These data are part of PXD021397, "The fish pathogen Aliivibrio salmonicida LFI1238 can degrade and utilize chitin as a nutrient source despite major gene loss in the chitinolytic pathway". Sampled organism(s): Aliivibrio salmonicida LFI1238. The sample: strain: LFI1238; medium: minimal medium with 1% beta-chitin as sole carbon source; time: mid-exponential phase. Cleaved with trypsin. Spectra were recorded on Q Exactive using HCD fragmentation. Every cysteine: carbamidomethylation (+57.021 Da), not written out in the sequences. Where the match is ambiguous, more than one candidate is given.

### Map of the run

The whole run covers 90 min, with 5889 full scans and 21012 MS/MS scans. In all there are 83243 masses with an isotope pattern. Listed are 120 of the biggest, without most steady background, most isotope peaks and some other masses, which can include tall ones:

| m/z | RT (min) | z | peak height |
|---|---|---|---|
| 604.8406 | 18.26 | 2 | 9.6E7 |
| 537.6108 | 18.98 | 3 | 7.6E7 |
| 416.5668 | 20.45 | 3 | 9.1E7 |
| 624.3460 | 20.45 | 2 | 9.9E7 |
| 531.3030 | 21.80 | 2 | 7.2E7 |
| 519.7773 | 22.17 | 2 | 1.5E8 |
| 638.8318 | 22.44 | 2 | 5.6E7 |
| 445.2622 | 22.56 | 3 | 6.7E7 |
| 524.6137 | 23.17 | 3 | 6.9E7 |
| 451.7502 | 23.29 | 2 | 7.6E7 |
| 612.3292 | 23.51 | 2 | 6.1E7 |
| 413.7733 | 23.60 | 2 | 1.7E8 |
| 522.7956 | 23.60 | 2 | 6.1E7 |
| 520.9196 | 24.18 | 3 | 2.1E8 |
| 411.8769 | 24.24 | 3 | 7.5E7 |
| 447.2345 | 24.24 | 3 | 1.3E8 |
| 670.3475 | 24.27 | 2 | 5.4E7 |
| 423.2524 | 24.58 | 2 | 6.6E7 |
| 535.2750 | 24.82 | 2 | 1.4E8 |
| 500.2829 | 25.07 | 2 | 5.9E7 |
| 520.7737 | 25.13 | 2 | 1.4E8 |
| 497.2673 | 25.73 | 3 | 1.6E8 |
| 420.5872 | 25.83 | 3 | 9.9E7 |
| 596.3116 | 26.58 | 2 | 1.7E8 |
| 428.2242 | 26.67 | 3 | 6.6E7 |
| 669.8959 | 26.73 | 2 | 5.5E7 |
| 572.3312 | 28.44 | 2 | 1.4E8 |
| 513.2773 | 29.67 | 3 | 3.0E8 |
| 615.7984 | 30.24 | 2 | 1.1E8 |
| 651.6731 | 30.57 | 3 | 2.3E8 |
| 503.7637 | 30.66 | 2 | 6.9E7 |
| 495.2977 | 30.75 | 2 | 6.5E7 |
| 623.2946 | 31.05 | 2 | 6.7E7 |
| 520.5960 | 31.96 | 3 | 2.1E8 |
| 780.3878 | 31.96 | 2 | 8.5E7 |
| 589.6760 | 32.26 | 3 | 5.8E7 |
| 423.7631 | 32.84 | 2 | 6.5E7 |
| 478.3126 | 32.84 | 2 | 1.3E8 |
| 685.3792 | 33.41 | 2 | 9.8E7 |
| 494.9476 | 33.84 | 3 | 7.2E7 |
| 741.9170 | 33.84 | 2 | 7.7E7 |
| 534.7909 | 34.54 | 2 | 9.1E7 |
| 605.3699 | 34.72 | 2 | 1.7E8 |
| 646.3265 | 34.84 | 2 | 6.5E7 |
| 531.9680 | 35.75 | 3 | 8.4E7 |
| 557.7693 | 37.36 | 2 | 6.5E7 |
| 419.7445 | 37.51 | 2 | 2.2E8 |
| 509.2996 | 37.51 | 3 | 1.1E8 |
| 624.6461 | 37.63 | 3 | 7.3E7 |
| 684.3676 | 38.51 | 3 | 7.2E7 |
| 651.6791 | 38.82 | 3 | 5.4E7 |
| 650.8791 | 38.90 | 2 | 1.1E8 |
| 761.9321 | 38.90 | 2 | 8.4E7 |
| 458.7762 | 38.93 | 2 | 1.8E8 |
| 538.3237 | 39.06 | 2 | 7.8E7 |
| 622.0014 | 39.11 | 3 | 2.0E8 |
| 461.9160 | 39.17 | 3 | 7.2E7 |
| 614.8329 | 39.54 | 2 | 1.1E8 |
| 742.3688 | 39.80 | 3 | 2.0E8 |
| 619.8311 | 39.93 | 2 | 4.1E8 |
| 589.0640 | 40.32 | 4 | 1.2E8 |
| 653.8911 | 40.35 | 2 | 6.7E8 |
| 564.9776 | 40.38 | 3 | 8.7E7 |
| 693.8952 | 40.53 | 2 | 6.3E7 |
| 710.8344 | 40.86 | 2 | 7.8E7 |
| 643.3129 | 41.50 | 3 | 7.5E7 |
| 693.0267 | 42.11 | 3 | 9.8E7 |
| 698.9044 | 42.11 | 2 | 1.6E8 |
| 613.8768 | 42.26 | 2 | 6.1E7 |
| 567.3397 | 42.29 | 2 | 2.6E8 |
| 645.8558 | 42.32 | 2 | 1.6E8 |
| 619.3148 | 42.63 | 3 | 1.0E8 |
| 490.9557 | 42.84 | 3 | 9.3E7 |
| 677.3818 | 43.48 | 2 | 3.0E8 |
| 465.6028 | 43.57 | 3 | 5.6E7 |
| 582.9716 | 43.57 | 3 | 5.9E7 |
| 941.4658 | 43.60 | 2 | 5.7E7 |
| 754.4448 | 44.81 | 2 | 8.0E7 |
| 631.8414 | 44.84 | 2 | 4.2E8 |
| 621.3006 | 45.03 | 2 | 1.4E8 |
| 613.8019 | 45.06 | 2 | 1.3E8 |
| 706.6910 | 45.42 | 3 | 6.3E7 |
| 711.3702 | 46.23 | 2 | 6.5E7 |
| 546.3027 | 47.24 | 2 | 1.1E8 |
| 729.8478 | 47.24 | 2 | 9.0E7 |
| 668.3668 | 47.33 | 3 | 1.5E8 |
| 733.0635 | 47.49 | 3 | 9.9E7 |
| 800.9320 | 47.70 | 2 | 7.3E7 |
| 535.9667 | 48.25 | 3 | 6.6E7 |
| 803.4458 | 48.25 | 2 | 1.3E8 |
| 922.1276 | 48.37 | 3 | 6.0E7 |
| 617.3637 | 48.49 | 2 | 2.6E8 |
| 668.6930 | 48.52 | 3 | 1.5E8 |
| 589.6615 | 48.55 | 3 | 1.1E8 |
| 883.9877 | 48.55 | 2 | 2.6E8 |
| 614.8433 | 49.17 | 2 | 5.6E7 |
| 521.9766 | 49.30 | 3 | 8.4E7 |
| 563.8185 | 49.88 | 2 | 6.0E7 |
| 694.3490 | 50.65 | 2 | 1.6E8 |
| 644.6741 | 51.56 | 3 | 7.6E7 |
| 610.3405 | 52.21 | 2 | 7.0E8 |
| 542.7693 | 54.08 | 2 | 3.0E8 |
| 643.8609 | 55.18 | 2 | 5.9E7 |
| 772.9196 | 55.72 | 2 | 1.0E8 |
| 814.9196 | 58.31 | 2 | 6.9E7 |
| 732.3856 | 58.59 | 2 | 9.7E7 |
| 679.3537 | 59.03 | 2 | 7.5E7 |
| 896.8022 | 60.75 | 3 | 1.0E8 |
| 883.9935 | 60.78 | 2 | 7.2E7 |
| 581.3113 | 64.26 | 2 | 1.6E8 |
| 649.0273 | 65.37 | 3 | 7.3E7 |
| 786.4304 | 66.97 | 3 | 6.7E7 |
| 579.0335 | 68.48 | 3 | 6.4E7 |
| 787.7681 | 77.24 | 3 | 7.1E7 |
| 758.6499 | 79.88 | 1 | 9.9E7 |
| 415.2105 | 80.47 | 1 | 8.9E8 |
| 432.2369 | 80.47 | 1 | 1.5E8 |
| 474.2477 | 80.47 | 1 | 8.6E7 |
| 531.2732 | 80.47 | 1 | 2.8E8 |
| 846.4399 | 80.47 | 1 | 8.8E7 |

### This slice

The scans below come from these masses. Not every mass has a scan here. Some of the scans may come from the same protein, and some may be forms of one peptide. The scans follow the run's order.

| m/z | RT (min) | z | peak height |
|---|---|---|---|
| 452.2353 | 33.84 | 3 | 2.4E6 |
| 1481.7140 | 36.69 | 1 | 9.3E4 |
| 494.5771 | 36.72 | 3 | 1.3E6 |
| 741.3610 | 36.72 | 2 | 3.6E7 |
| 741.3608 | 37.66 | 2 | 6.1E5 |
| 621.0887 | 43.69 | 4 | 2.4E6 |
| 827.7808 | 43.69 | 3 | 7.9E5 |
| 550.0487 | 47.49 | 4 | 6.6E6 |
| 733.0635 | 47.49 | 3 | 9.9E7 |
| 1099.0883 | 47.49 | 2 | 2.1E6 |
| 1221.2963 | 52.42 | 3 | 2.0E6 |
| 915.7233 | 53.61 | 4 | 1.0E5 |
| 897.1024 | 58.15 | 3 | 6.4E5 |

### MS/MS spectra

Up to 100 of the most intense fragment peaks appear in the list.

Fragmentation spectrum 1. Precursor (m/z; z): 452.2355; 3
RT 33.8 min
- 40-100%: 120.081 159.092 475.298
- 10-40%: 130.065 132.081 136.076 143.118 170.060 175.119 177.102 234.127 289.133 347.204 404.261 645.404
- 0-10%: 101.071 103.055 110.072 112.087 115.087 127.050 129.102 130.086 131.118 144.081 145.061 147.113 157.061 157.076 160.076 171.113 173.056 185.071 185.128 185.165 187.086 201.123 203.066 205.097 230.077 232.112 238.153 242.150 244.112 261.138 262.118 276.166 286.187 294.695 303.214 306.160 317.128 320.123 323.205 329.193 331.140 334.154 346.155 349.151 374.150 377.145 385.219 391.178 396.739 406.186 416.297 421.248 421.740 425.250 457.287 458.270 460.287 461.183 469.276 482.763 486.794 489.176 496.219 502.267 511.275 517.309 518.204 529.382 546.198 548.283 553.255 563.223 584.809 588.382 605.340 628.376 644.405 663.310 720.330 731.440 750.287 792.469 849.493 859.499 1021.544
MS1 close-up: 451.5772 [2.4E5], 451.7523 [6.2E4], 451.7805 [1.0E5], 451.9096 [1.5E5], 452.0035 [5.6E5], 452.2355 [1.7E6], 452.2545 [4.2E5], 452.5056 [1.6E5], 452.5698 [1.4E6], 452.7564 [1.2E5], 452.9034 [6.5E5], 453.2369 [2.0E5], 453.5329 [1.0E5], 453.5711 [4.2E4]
Marked peaks:
147.113 y1
303.214 y2
404.261 y3
475.298 y4
238.153 y4(2+)
588.382 y5
294.695 y5(2+)
645.404 y6
323.205 y6(2+)
792.469 y7
396.739 y7(2+)
849.493 y8
425.250 y8(2+)
482.763 y9(2+)
1021.544 y10
511.275 y10(2+)
584.809 y11(2+)
334.154 b2
391.178 b3
563.223 b5
129.102 y1-H2O
130.086 y1-NH3
286.187 y2-NH3
457.287 y4-H2O
458.270 y4-NH3
628.376 y6-NH3
502.267 y10-H2O(2+)
306.160 a2
143.118 internal GI-CO
145.061 internal GD-CO
171.113 internal GI
173.056 internal GD
177.102 internal FG-CO
185.128 internal IA
205.097 internal FG
230.077 internal GDG
242.150 internal GIA
262.118 internal GFG
320.123 internal FGD
329.193 internal ATR
377.145 internal FGDG
112.087 imm(R-NH3)
120.081 imm(F)
159.092 imm(W)
Call: WFGDGFGIATRK - 0.99
Looks chimeric with: RLDYDGIIQSDILKR, charge 4, m/z 452.00; its peaks: y1 175.119, b3 385.219, y3 416.297, y4 529.382, b4 548.283, y5 644.405, b5 663.310, b6 720.330, y6 731.440, y7 859.499

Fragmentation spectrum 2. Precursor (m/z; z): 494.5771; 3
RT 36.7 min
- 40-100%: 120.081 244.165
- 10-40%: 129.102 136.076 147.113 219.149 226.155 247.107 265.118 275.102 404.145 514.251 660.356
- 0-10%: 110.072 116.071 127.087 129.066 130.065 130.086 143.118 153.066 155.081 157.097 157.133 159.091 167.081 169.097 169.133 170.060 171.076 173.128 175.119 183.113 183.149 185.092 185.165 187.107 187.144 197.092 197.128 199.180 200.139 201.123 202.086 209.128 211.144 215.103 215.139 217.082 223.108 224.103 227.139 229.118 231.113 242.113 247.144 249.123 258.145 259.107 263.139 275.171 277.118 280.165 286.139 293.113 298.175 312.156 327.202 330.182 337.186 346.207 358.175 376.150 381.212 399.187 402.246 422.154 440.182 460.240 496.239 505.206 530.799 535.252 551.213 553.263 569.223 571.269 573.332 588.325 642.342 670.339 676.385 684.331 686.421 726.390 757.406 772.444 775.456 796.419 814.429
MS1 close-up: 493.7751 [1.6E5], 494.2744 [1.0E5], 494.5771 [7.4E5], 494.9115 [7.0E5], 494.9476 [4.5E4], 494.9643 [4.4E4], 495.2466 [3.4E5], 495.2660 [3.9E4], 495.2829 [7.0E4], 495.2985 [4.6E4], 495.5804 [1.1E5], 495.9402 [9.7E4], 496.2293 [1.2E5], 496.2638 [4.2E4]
Marked peaks:
147.113 y1
244.165 y2
460.240 y4
660.356 y6
757.406 y7
814.429 y8
293.113 b2
422.154 b3
569.223 b4
129.102 y1-H2O
130.086 y1-NH3
226.155 y2-H2O
227.139 y2-NH3
642.342 y6-H2O
796.419 y8-H2O
275.102 b2-H2O
404.145 b3-H2O
551.213 b4-H2O
265.118 a2
127.087 internal GP-CO
155.081 internal GP
157.097 internal VG
167.081 internal PS-H2O
173.128 internal SL-CO
183.113 internal SL-H2O
185.092 internal PS
187.144 internal LT-CO
197.128 internal LT-H2O
201.123 internal SL
215.139 internal LT
217.082 internal TD
219.149 internal FV-CO
224.103 internal GPS-H2O
242.113 internal GPS
247.144 internal FV
249.123 internal EF-CO
259.107 internal EF-H2O
277.118 internal EF
280.165 internal PSL-H2O
298.175 internal PSL
440.182 internal YEF
514.251 internal PSLTD
120.081 imm(F)
136.076 imm(Y)
Call: EYEFVGPSLTDPK - 0.99
Looks chimeric with: VDAIWGGLR, charge 2, m/z 493.78; its peaks: y1 175.119, b2 215.103, b3 286.139, y4 402.246, y5 588.325, y7 772.444

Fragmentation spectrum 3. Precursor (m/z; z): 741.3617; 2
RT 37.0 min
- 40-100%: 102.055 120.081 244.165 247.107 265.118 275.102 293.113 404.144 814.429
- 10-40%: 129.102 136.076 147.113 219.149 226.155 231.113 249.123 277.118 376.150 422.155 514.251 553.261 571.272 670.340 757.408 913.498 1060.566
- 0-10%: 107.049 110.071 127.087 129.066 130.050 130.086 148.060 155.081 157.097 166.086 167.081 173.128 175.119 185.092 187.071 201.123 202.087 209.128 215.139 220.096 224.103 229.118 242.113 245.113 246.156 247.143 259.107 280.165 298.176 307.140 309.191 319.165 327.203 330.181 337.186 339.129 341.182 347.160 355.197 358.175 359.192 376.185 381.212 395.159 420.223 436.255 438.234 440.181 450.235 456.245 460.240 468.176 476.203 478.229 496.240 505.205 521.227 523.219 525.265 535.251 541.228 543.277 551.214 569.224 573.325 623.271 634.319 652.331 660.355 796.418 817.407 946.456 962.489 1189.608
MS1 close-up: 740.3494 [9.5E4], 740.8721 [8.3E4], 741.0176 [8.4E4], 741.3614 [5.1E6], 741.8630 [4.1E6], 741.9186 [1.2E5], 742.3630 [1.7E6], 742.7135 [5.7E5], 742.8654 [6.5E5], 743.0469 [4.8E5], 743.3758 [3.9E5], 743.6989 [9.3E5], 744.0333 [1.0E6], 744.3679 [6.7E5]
Same neutral mass as scan 2, in a different charge state and at about the same time. The peaks in common include scan 2's b3, b4, y1, y2, y4, y6, y7 and y8.
Marked peaks:
147.113 y1
244.165 y2
359.192 y3
460.240 y4
573.325 y5
660.355 y6
757.408 y7
814.429 y8
913.498 y9
1060.566 y10
1189.608 y11
293.113 b2
422.155 b3
569.224 b4
129.102 y1-H2O
130.086 y1-NH3
226.155 y2-H2O
341.182 y3-H2O
796.418 y8-H2O
275.102 b2-H2O
404.144 b3-H2O
551.214 b4-H2O
102.055 a1
265.118 a2
541.228 a4
127.087 internal GP-CO
155.081 internal GP
157.097 internal VG
167.081 internal PS-H2O
173.128 internal SL-CO
185.092 internal PS
201.123 internal SL
215.139 internal LT
219.149 internal FV-CO
224.103 internal GPS-H2O
242.113 internal GPS
247.143 internal FV
249.123 internal EF-CO
259.107 internal EF-H2O
277.118 internal EF
280.165 internal PSL-H2O
298.176 internal PSL
355.197 internal GPSL
358.175 internal EFV-H2O
376.185 internal EFV
440.181 internal YEF
514.251 internal PSLTD
120.081 imm(F)
136.076 imm(Y)
Call: EYEFVGPSLTDPK - 0.99

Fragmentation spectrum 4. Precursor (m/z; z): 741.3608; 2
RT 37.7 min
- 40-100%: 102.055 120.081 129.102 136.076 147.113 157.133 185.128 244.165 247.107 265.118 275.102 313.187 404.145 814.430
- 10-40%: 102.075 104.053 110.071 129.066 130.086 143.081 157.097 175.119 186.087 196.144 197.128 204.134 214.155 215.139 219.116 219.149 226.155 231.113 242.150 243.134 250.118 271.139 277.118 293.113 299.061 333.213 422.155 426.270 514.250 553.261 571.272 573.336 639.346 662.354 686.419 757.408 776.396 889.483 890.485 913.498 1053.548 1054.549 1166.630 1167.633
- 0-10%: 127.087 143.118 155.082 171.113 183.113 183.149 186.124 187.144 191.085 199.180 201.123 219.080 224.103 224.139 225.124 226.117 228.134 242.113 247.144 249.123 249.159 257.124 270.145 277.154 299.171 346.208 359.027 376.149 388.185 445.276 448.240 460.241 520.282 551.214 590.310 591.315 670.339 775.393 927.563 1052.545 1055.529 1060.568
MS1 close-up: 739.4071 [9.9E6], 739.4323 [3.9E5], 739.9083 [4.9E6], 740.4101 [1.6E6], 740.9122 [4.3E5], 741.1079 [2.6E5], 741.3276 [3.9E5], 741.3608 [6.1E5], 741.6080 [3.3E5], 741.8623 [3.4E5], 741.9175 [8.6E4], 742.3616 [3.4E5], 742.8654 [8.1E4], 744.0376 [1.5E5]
Same precursor as scan 3. The peaks in common include scan 3's b3, y1, y2, y4, y7, y8, y9 and y10.
Marked peaks:
147.113 y1
244.165 y2
460.241 y4
757.408 y7
814.430 y8
913.498 y9
1060.568 y10
293.113 b2
422.155 b3
129.102 y1-H2O
130.086 y1-NH3
226.155 y2-H2O
275.102 b2-H2O
404.145 b3-H2O
551.214 b4-H2O
102.055 a1
265.118 a2
224.103 internal GPS-H2O
242.113 internal GPS
514.250 internal PSLTD
120.081 imm(F)
136.076 imm(Y)
Call: EYEFVGPSLTDPK - 0.99

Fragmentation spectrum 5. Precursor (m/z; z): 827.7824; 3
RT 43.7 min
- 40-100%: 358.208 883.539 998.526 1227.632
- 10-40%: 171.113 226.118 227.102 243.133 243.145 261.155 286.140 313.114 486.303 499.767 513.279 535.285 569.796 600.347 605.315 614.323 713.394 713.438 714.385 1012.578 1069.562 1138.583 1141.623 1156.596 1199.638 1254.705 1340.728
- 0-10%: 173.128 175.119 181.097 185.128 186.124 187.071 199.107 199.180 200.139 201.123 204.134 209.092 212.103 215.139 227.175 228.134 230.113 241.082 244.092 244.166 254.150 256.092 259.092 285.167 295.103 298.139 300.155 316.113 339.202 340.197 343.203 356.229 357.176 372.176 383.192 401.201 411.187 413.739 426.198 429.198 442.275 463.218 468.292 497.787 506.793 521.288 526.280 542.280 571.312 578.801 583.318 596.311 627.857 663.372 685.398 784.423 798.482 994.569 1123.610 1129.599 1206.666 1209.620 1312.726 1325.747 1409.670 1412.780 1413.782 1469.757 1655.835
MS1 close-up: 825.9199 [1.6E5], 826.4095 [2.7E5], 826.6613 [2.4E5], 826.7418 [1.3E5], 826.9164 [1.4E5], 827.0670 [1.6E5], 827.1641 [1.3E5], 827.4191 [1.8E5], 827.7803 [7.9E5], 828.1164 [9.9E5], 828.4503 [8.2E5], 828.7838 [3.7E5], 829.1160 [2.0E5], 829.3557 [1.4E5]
Marked peaks:
204.134 y2
261.155 y3
358.208 y4
486.303 y5
600.347 y6
883.539 y9
442.275 y9(2+)
1012.578 y10
506.793 y10(2+)
1141.623 y11
571.312 y11(2+)
1254.705 y12
627.857 y12(2+)
1325.747 y13
663.372 y13(2+)
1412.780 y14
285.167 b3
513.279 b5
614.323 b6
713.394 b7
413.739 b8(2+)
998.526 b10
499.767 b10(2+)
1069.562 b11
535.285 b11(2+)
1156.596 b12
578.801 b12(2+)
1227.632 b13
1340.728 b14
1469.757 b15
1655.835 b17
186.124 y2-H2O
243.145 y3-H2O
340.197 y4-H2O
583.318 y6-NH3
994.569 y10-H2O
497.787 y10-H2O(2+)
1123.610 y11-H2O
596.311 b6-H2O
526.280 b11-H2O(2+)
1138.583 b12-H2O
569.796 b12-H2O(2+)
1209.620 b13-H2O
605.315 b13-H2O(2+)
685.398 a7
1199.638 a13
1312.726 a14
171.113 internal LG
173.128 internal TV-CO
185.128 internal AL
187.071 internal DA
199.180 internal LL-CO
200.139 internal LN-CO
201.123 internal TV
212.103 internal PGG
215.139 internal LE-CO
227.175 internal LL
228.134 internal LN
230.113 internal ASA
241.082 internal EE-H2O
243.133 internal LE
244.092 internal GDA
259.092 internal EE
286.140 internal LGD
300.155 internal EGL
316.113 internal EEG
356.229 internal LNK
357.176 internal LGDA
372.176 internal LEE
401.201 internal SALE
429.198 internal LEEG
1413.782 y14 iso1
Call: AGRIDTVLGDASALEEGLLNKPGGK - 0.99

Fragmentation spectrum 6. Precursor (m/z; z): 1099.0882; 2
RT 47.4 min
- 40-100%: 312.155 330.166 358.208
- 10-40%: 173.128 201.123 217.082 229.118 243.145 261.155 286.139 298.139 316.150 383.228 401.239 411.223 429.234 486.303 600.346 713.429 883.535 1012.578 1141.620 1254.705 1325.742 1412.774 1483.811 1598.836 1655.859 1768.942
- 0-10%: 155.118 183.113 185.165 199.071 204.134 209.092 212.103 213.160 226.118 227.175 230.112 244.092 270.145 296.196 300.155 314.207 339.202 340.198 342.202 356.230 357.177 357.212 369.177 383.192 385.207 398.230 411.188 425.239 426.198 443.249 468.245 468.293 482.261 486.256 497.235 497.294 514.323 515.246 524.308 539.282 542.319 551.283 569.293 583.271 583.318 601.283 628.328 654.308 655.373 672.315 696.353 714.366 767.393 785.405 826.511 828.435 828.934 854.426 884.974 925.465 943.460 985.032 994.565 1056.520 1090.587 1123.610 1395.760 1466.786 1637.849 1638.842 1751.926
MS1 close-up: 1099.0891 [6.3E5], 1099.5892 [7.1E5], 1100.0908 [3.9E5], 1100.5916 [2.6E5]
Relative to scan 5, the neutral mass is about 284.16 Da lighter. Shared peaks include scan 5's y5, y6, y9, y10, y11, y12, y13 and y14. Moved by the same mass: scan 5's b5 to 229.118 (b2 here), b6 to 330.166 (b3 here), b7 to 429.234 (b4 here), b10 to 714.366 (b7 here), b11 to 785.405 (b8 here).
Marked peaks:
204.134 y2
261.155 y3
358.208 y4
486.303 y5
600.346 y6
713.429 y7
826.511 y8
883.535 y9
1012.578 y10
1141.620 y11
1254.705 y12
1325.742 y13
1412.774 y14
1483.811 y15
1598.836 y16
1655.859 y17
828.435 y17(2+)
1768.942 y18
884.974 y18(2+)
985.032 y20(2+)
229.118 b2
330.166 b3
429.234 b4
542.319 b5
714.366 b7
785.405 b8
243.145 y3-H2O
340.198 y4-H2O
583.318 y6-NH3
994.565 y10-H2O
1123.610 y11-H2O
1466.786 y15-NH3
1637.849 y17-H2O
1638.842 y17-NH3
1751.926 y18-NH3
312.155 b3-H2O
411.223 b4-H2O
524.308 b5-H2O
696.353 b7-H2O
767.393 b8-H2O
854.426 b9-H2O
925.465 b10-H2O
201.123 a2
401.239 a4
514.323 a5
185.165 internal VL-CO
199.071 internal DT-H2O
212.103 internal PGG
213.160 internal VL
217.082 internal DT
227.175 internal LL
230.112 internal ASA
244.092 internal GDA
286.139 internal LGD
296.196 internal TVL-H2O
298.139 internal DTV-H2O
300.155 internal EGL
314.207 internal TVL
316.150 internal DTV
356.230 internal LNK
357.177 internal LGDA
385.207 internal VLGD
828.934 y17(2+) iso1
Call: IDTVLGDASALEEGLLNKPGGK - 0.99

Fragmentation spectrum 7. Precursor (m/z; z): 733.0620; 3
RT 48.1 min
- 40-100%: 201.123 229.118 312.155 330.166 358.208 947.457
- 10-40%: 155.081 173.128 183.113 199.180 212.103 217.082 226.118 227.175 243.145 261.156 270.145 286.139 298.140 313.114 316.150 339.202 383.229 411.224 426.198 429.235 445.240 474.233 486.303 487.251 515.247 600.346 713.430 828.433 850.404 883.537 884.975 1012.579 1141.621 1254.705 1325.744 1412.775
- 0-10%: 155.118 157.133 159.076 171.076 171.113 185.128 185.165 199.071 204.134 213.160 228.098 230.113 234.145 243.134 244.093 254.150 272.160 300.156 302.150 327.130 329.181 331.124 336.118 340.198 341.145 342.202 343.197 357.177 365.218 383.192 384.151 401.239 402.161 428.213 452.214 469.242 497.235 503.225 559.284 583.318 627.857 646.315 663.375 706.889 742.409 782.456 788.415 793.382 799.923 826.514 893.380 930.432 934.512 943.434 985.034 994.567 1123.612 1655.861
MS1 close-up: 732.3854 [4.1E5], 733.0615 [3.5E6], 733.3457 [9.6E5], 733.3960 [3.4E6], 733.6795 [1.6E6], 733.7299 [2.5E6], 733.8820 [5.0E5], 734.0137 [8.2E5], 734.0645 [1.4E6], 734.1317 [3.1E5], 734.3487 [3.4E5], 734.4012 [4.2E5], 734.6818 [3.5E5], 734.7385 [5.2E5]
The same neutral mass as scan 6, at another charge. The peaks in common include scan 6's y11, y12, y13, y14, y17, y17(2+), y18(2+) and y20(2+).
Marked peaks:
204.134 y2
261.156 y3
358.208 y4
486.303 y5
600.346 y6
713.430 y7
826.514 y8
883.537 y9
1012.579 y10
1141.621 y11
1254.705 y12
627.857 y12(2+)
1325.744 y13
663.375 y13(2+)
1412.775 y14
706.889 y14(2+)
742.409 y15(2+)
799.923 y16(2+)
1655.861 y17
828.433 y17(2+)
884.975 y18(2+)
934.512 y19(2+)
985.034 y20(2+)
229.118 b2
330.166 b3
429.235 b4
243.145 y3-H2O
340.198 y4-H2O
583.318 y6-NH3
994.567 y10-H2O
1123.612 y11-H2O
312.155 b3-H2O
411.224 b4-H2O
201.123 a2
401.239 a4
155.081 internal PG
157.133 internal AL-CO
159.076 internal AS
171.113 internal LG
185.128 internal AL
185.165 internal VL-CO
199.071 internal DT-H2O
199.180 internal LL-CO
212.103 internal PGG
213.160 internal VL
217.082 internal DT
227.175 internal LL
230.113 internal ASA
243.134 internal LE
244.093 internal GDA
254.150 internal SAL-H2O
272.160 internal SAL
286.139 internal LGD
298.140 internal DTV-H2O
300.156 internal EGL
316.150 internal DTV
331.124 internal GDAS
343.197 internal ASAL
357.177 internal LGDA
Call: IDTVLGDASALEEGLLNKPGGK - 0.99

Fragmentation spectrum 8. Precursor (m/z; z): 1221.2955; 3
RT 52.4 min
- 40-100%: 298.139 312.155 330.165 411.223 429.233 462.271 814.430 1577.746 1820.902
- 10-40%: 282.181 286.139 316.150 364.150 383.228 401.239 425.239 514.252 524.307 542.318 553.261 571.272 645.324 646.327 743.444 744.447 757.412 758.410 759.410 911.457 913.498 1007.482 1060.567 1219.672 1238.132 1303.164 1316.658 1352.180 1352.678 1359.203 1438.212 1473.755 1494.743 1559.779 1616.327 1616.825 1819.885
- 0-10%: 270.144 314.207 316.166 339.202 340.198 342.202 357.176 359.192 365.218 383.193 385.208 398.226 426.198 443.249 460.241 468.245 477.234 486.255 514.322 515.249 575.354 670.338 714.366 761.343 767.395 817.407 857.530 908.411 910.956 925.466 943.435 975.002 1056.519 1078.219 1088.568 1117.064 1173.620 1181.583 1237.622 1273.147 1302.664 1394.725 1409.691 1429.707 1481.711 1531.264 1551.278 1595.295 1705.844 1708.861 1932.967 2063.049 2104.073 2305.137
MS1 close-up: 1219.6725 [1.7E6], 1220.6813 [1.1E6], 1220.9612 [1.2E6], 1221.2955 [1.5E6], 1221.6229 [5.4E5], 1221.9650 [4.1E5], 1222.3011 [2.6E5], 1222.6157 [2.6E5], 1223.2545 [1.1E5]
Marked peaks:
359.192 y3
460.241 y4
757.412 y7
814.430 y8
913.498 y9
1060.567 y10
1352.678 y12
1481.711 y13
1820.902 y17
910.956 y17(2+)
975.002 y18(2+)
2063.049 y19
1088.568 y20(2+)
1173.620 y22(2+)
1238.132 y23(2+)
1302.664 y24(2+)
1359.203 y25(2+)
1394.725 y26(2+)
1473.755 y28(2+)
1531.264 y29(2+)
1559.779 y30(2+)
1616.327 y31(2+)
330.165 b3
429.233 b4
542.318 b5
714.366 b7
1708.861 b33(2+)
1705.844 y16-H2O
1551.278 y30-NH3(2+)
312.155 b3-H2O
411.223 b4-H2O
524.307 b5-H2O
767.395 b8-H2O
925.466 b10-H2O
401.239 a4
514.322 a5
286.139 internal LGD
298.139 internal DTV-H2O
314.207 internal TVL
316.150 internal DTV
340.198 internal NKP
357.176 internal LGDA
385.208 internal VLGD
514.252 internal PSLTD
758.410 y7 iso1
759.410 y7 iso2
911.457 y17(2+) iso1
1303.164 y24(2+) iso1
1616.825 y31(2+) iso1
Call: IDTVLGDASALEEGLLNKPGGKEYEFVGPSLTDPK as its M+2 isotope - 0.99

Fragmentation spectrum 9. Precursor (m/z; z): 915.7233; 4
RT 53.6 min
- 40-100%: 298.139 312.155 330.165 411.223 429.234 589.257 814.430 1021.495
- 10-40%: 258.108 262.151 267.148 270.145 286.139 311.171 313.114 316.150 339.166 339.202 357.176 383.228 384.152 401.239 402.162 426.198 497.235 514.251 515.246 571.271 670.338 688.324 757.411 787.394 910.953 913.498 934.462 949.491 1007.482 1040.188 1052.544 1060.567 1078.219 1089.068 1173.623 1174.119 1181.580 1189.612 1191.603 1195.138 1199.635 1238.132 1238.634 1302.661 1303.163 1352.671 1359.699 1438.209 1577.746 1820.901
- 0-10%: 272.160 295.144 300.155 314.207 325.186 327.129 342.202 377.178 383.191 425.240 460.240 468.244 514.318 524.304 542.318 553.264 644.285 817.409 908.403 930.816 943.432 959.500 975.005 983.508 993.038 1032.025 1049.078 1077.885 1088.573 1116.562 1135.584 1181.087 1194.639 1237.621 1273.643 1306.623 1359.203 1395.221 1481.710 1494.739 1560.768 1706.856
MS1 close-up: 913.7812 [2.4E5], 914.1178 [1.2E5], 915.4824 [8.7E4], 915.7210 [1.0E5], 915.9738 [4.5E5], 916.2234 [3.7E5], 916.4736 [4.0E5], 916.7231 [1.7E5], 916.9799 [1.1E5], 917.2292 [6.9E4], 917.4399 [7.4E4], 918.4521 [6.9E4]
Relative to scan 7, the neutral mass is about 1462.70 Da heavier. The peaks in common include that scan's b3 and b4. Shifted by that mass, divided by the ion's charge: scan 7's y4 to 1820.901 (y17 here), y12(2+) to 1359.203 (y25(2+) here).
Marked peaks:
460.240 y4
757.411 y7
814.430 y8
913.498 y9
1060.567 y10
1189.612 y11
1352.671 y12
1481.710 y13
1820.901 y17
910.953 y17(2+)
975.005 y18(2+)
1032.025 y19(2+)
1088.573 y20(2+)
1173.623 y22(2+)
1238.132 y23(2+)
1302.661 y24(2+)
1359.203 y25(2+)
1040.188 y30(3+)
1077.885 y31(3+)
330.165 b3
429.234 b4
542.318 b5
949.491 b27(3+)
312.155 b3-H2O
411.223 b4-H2O
524.304 b5-H2O
401.239 a4
272.160 internal SAL
286.139 internal LGD
298.139 internal DTV-H2O
300.155 internal EGL
314.207 internal TVL
316.150 internal DTV
357.176 internal LGDA
514.251 internal PSLTD
1078.219 y31(3+) iso1
1089.068 y20(2+) iso1
1174.119 y22(2+) iso1
1238.634 y23(2+) iso1
1303.163 y24(2+) iso1
1359.699 y25(2+) iso1
Call: IDTVLGDASALEEGLLNKPGGKEYEFVGPSLTDPK - 0.99

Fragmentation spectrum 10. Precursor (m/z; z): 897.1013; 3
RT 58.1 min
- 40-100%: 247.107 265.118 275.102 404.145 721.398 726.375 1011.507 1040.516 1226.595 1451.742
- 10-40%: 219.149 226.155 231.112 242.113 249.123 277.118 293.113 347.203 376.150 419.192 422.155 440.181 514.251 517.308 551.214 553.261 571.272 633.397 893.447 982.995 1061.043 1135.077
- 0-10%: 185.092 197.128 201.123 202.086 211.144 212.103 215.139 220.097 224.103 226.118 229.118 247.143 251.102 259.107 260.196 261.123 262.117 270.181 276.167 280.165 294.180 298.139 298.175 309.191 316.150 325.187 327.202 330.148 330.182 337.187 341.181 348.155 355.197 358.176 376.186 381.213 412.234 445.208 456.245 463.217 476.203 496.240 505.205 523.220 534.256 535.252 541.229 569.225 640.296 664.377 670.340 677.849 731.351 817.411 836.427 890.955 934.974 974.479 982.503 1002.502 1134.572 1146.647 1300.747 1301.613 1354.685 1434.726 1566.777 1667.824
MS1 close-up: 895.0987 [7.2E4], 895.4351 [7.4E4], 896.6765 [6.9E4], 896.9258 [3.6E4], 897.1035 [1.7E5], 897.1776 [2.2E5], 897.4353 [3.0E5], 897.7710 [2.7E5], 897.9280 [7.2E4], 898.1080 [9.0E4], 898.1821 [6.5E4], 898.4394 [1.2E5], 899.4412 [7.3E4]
Against scan 2, the neutral mass is about 1207.57 Da heavier. Shared peaks include scan 2's b2, b3 and b4. Moved by the same mass: scan 2's y1 to 1354.685 (y12 here), y2 to 1451.742 (y13 here), y4 to 1667.824 (y15 here).
Marked peaks:
276.167 y2
347.203 y3
517.308 y5
664.377 y6
721.398 y7
836.427 y8
893.447 y9
1040.516 y10
1226.595 y11
1354.685 y12
677.849 y12(2+)
1451.742 y13
726.375 y13(2+)
1566.777 y14
1667.824 y15
890.955 y16(2+)
982.995 y18(2+)
1011.507 y19(2+)
1061.043 y20(2+)
1134.572 y21(2+)
293.113 b2
422.155 b3
569.225 b4
1434.726 y13-NH3
974.479 y18-NH3(2+)
1002.502 y19-H2O(2+)
275.102 b2-H2O
404.145 b3-H2O
551.214 b4-H2O
265.118 a2
541.229 a4
185.092 internal PS
197.128 internal LT-H2O
201.123 internal SL
215.139 internal LT
219.149 internal FV-CO
224.103 internal GPS-H2O
226.155 internal PK
242.113 internal GPS
247.143 internal FV
249.123 internal EF-CO
259.107 internal EF-H2O
262.117 internal GFG
277.118 internal EF
280.165 internal PSL-H2O
298.175 internal PSL
341.181 internal DPK
355.197 internal GPSL
358.176 internal EFV-H2O
376.186 internal EFV
412.234 internal PKW
440.181 internal YEF
514.251 internal PSLTD
731.351 internal PKWFGD
1135.077 y21(2+) iso1
Call: EYEFVGPSLTDPKWFGDGFGIATR - 0.99

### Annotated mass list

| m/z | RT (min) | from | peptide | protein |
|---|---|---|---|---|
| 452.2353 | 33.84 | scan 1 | WFGDGFGIATRK | aotJ |
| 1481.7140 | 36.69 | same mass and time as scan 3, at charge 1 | EYEFVGPSLTDPK | aotJ |
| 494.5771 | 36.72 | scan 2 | EYEFVGPSLTDPK | aotJ |
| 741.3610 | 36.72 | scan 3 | EYEFVGPSLTDPK | aotJ |
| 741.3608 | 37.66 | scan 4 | EYEFVGPSLTDPK | aotJ |
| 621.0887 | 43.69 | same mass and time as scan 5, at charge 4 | AGRIDTVLGDASALEEGLLNKPGGK | aotJ |
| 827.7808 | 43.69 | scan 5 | AGRIDTVLGDASALEEGLLNKPGGK | aotJ |
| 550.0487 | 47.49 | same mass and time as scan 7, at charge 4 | IDTVLGDASALEEGLLNKPGGK | aotJ |
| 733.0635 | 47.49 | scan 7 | IDTVLGDASALEEGLLNKPGGK | aotJ |
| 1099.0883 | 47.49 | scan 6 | IDTVLGDASALEEGLLNKPGGK | aotJ |
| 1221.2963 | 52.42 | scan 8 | IDTVLGDASALEEGLLNKPGGKEYEFVGPSLTDPK as its M+2 isotope | aotJ |
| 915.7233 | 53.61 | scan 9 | IDTVLGDASALEEGLLNKPGGKEYEFVGPSLTDPK | aotJ |
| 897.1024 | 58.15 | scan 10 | EYEFVGPSLTDPKWFGDGFGIATR | aotJ |

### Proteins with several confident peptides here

- Scans 1, 2, 3, 4, 5, 6, 7, 8, 9 and 10: 6 peptides of Arginine/ornithine periplasmic binding protein-dependent transporter (aotJ, B6EH61). These scans cover residues 172-221 of its 258 residues.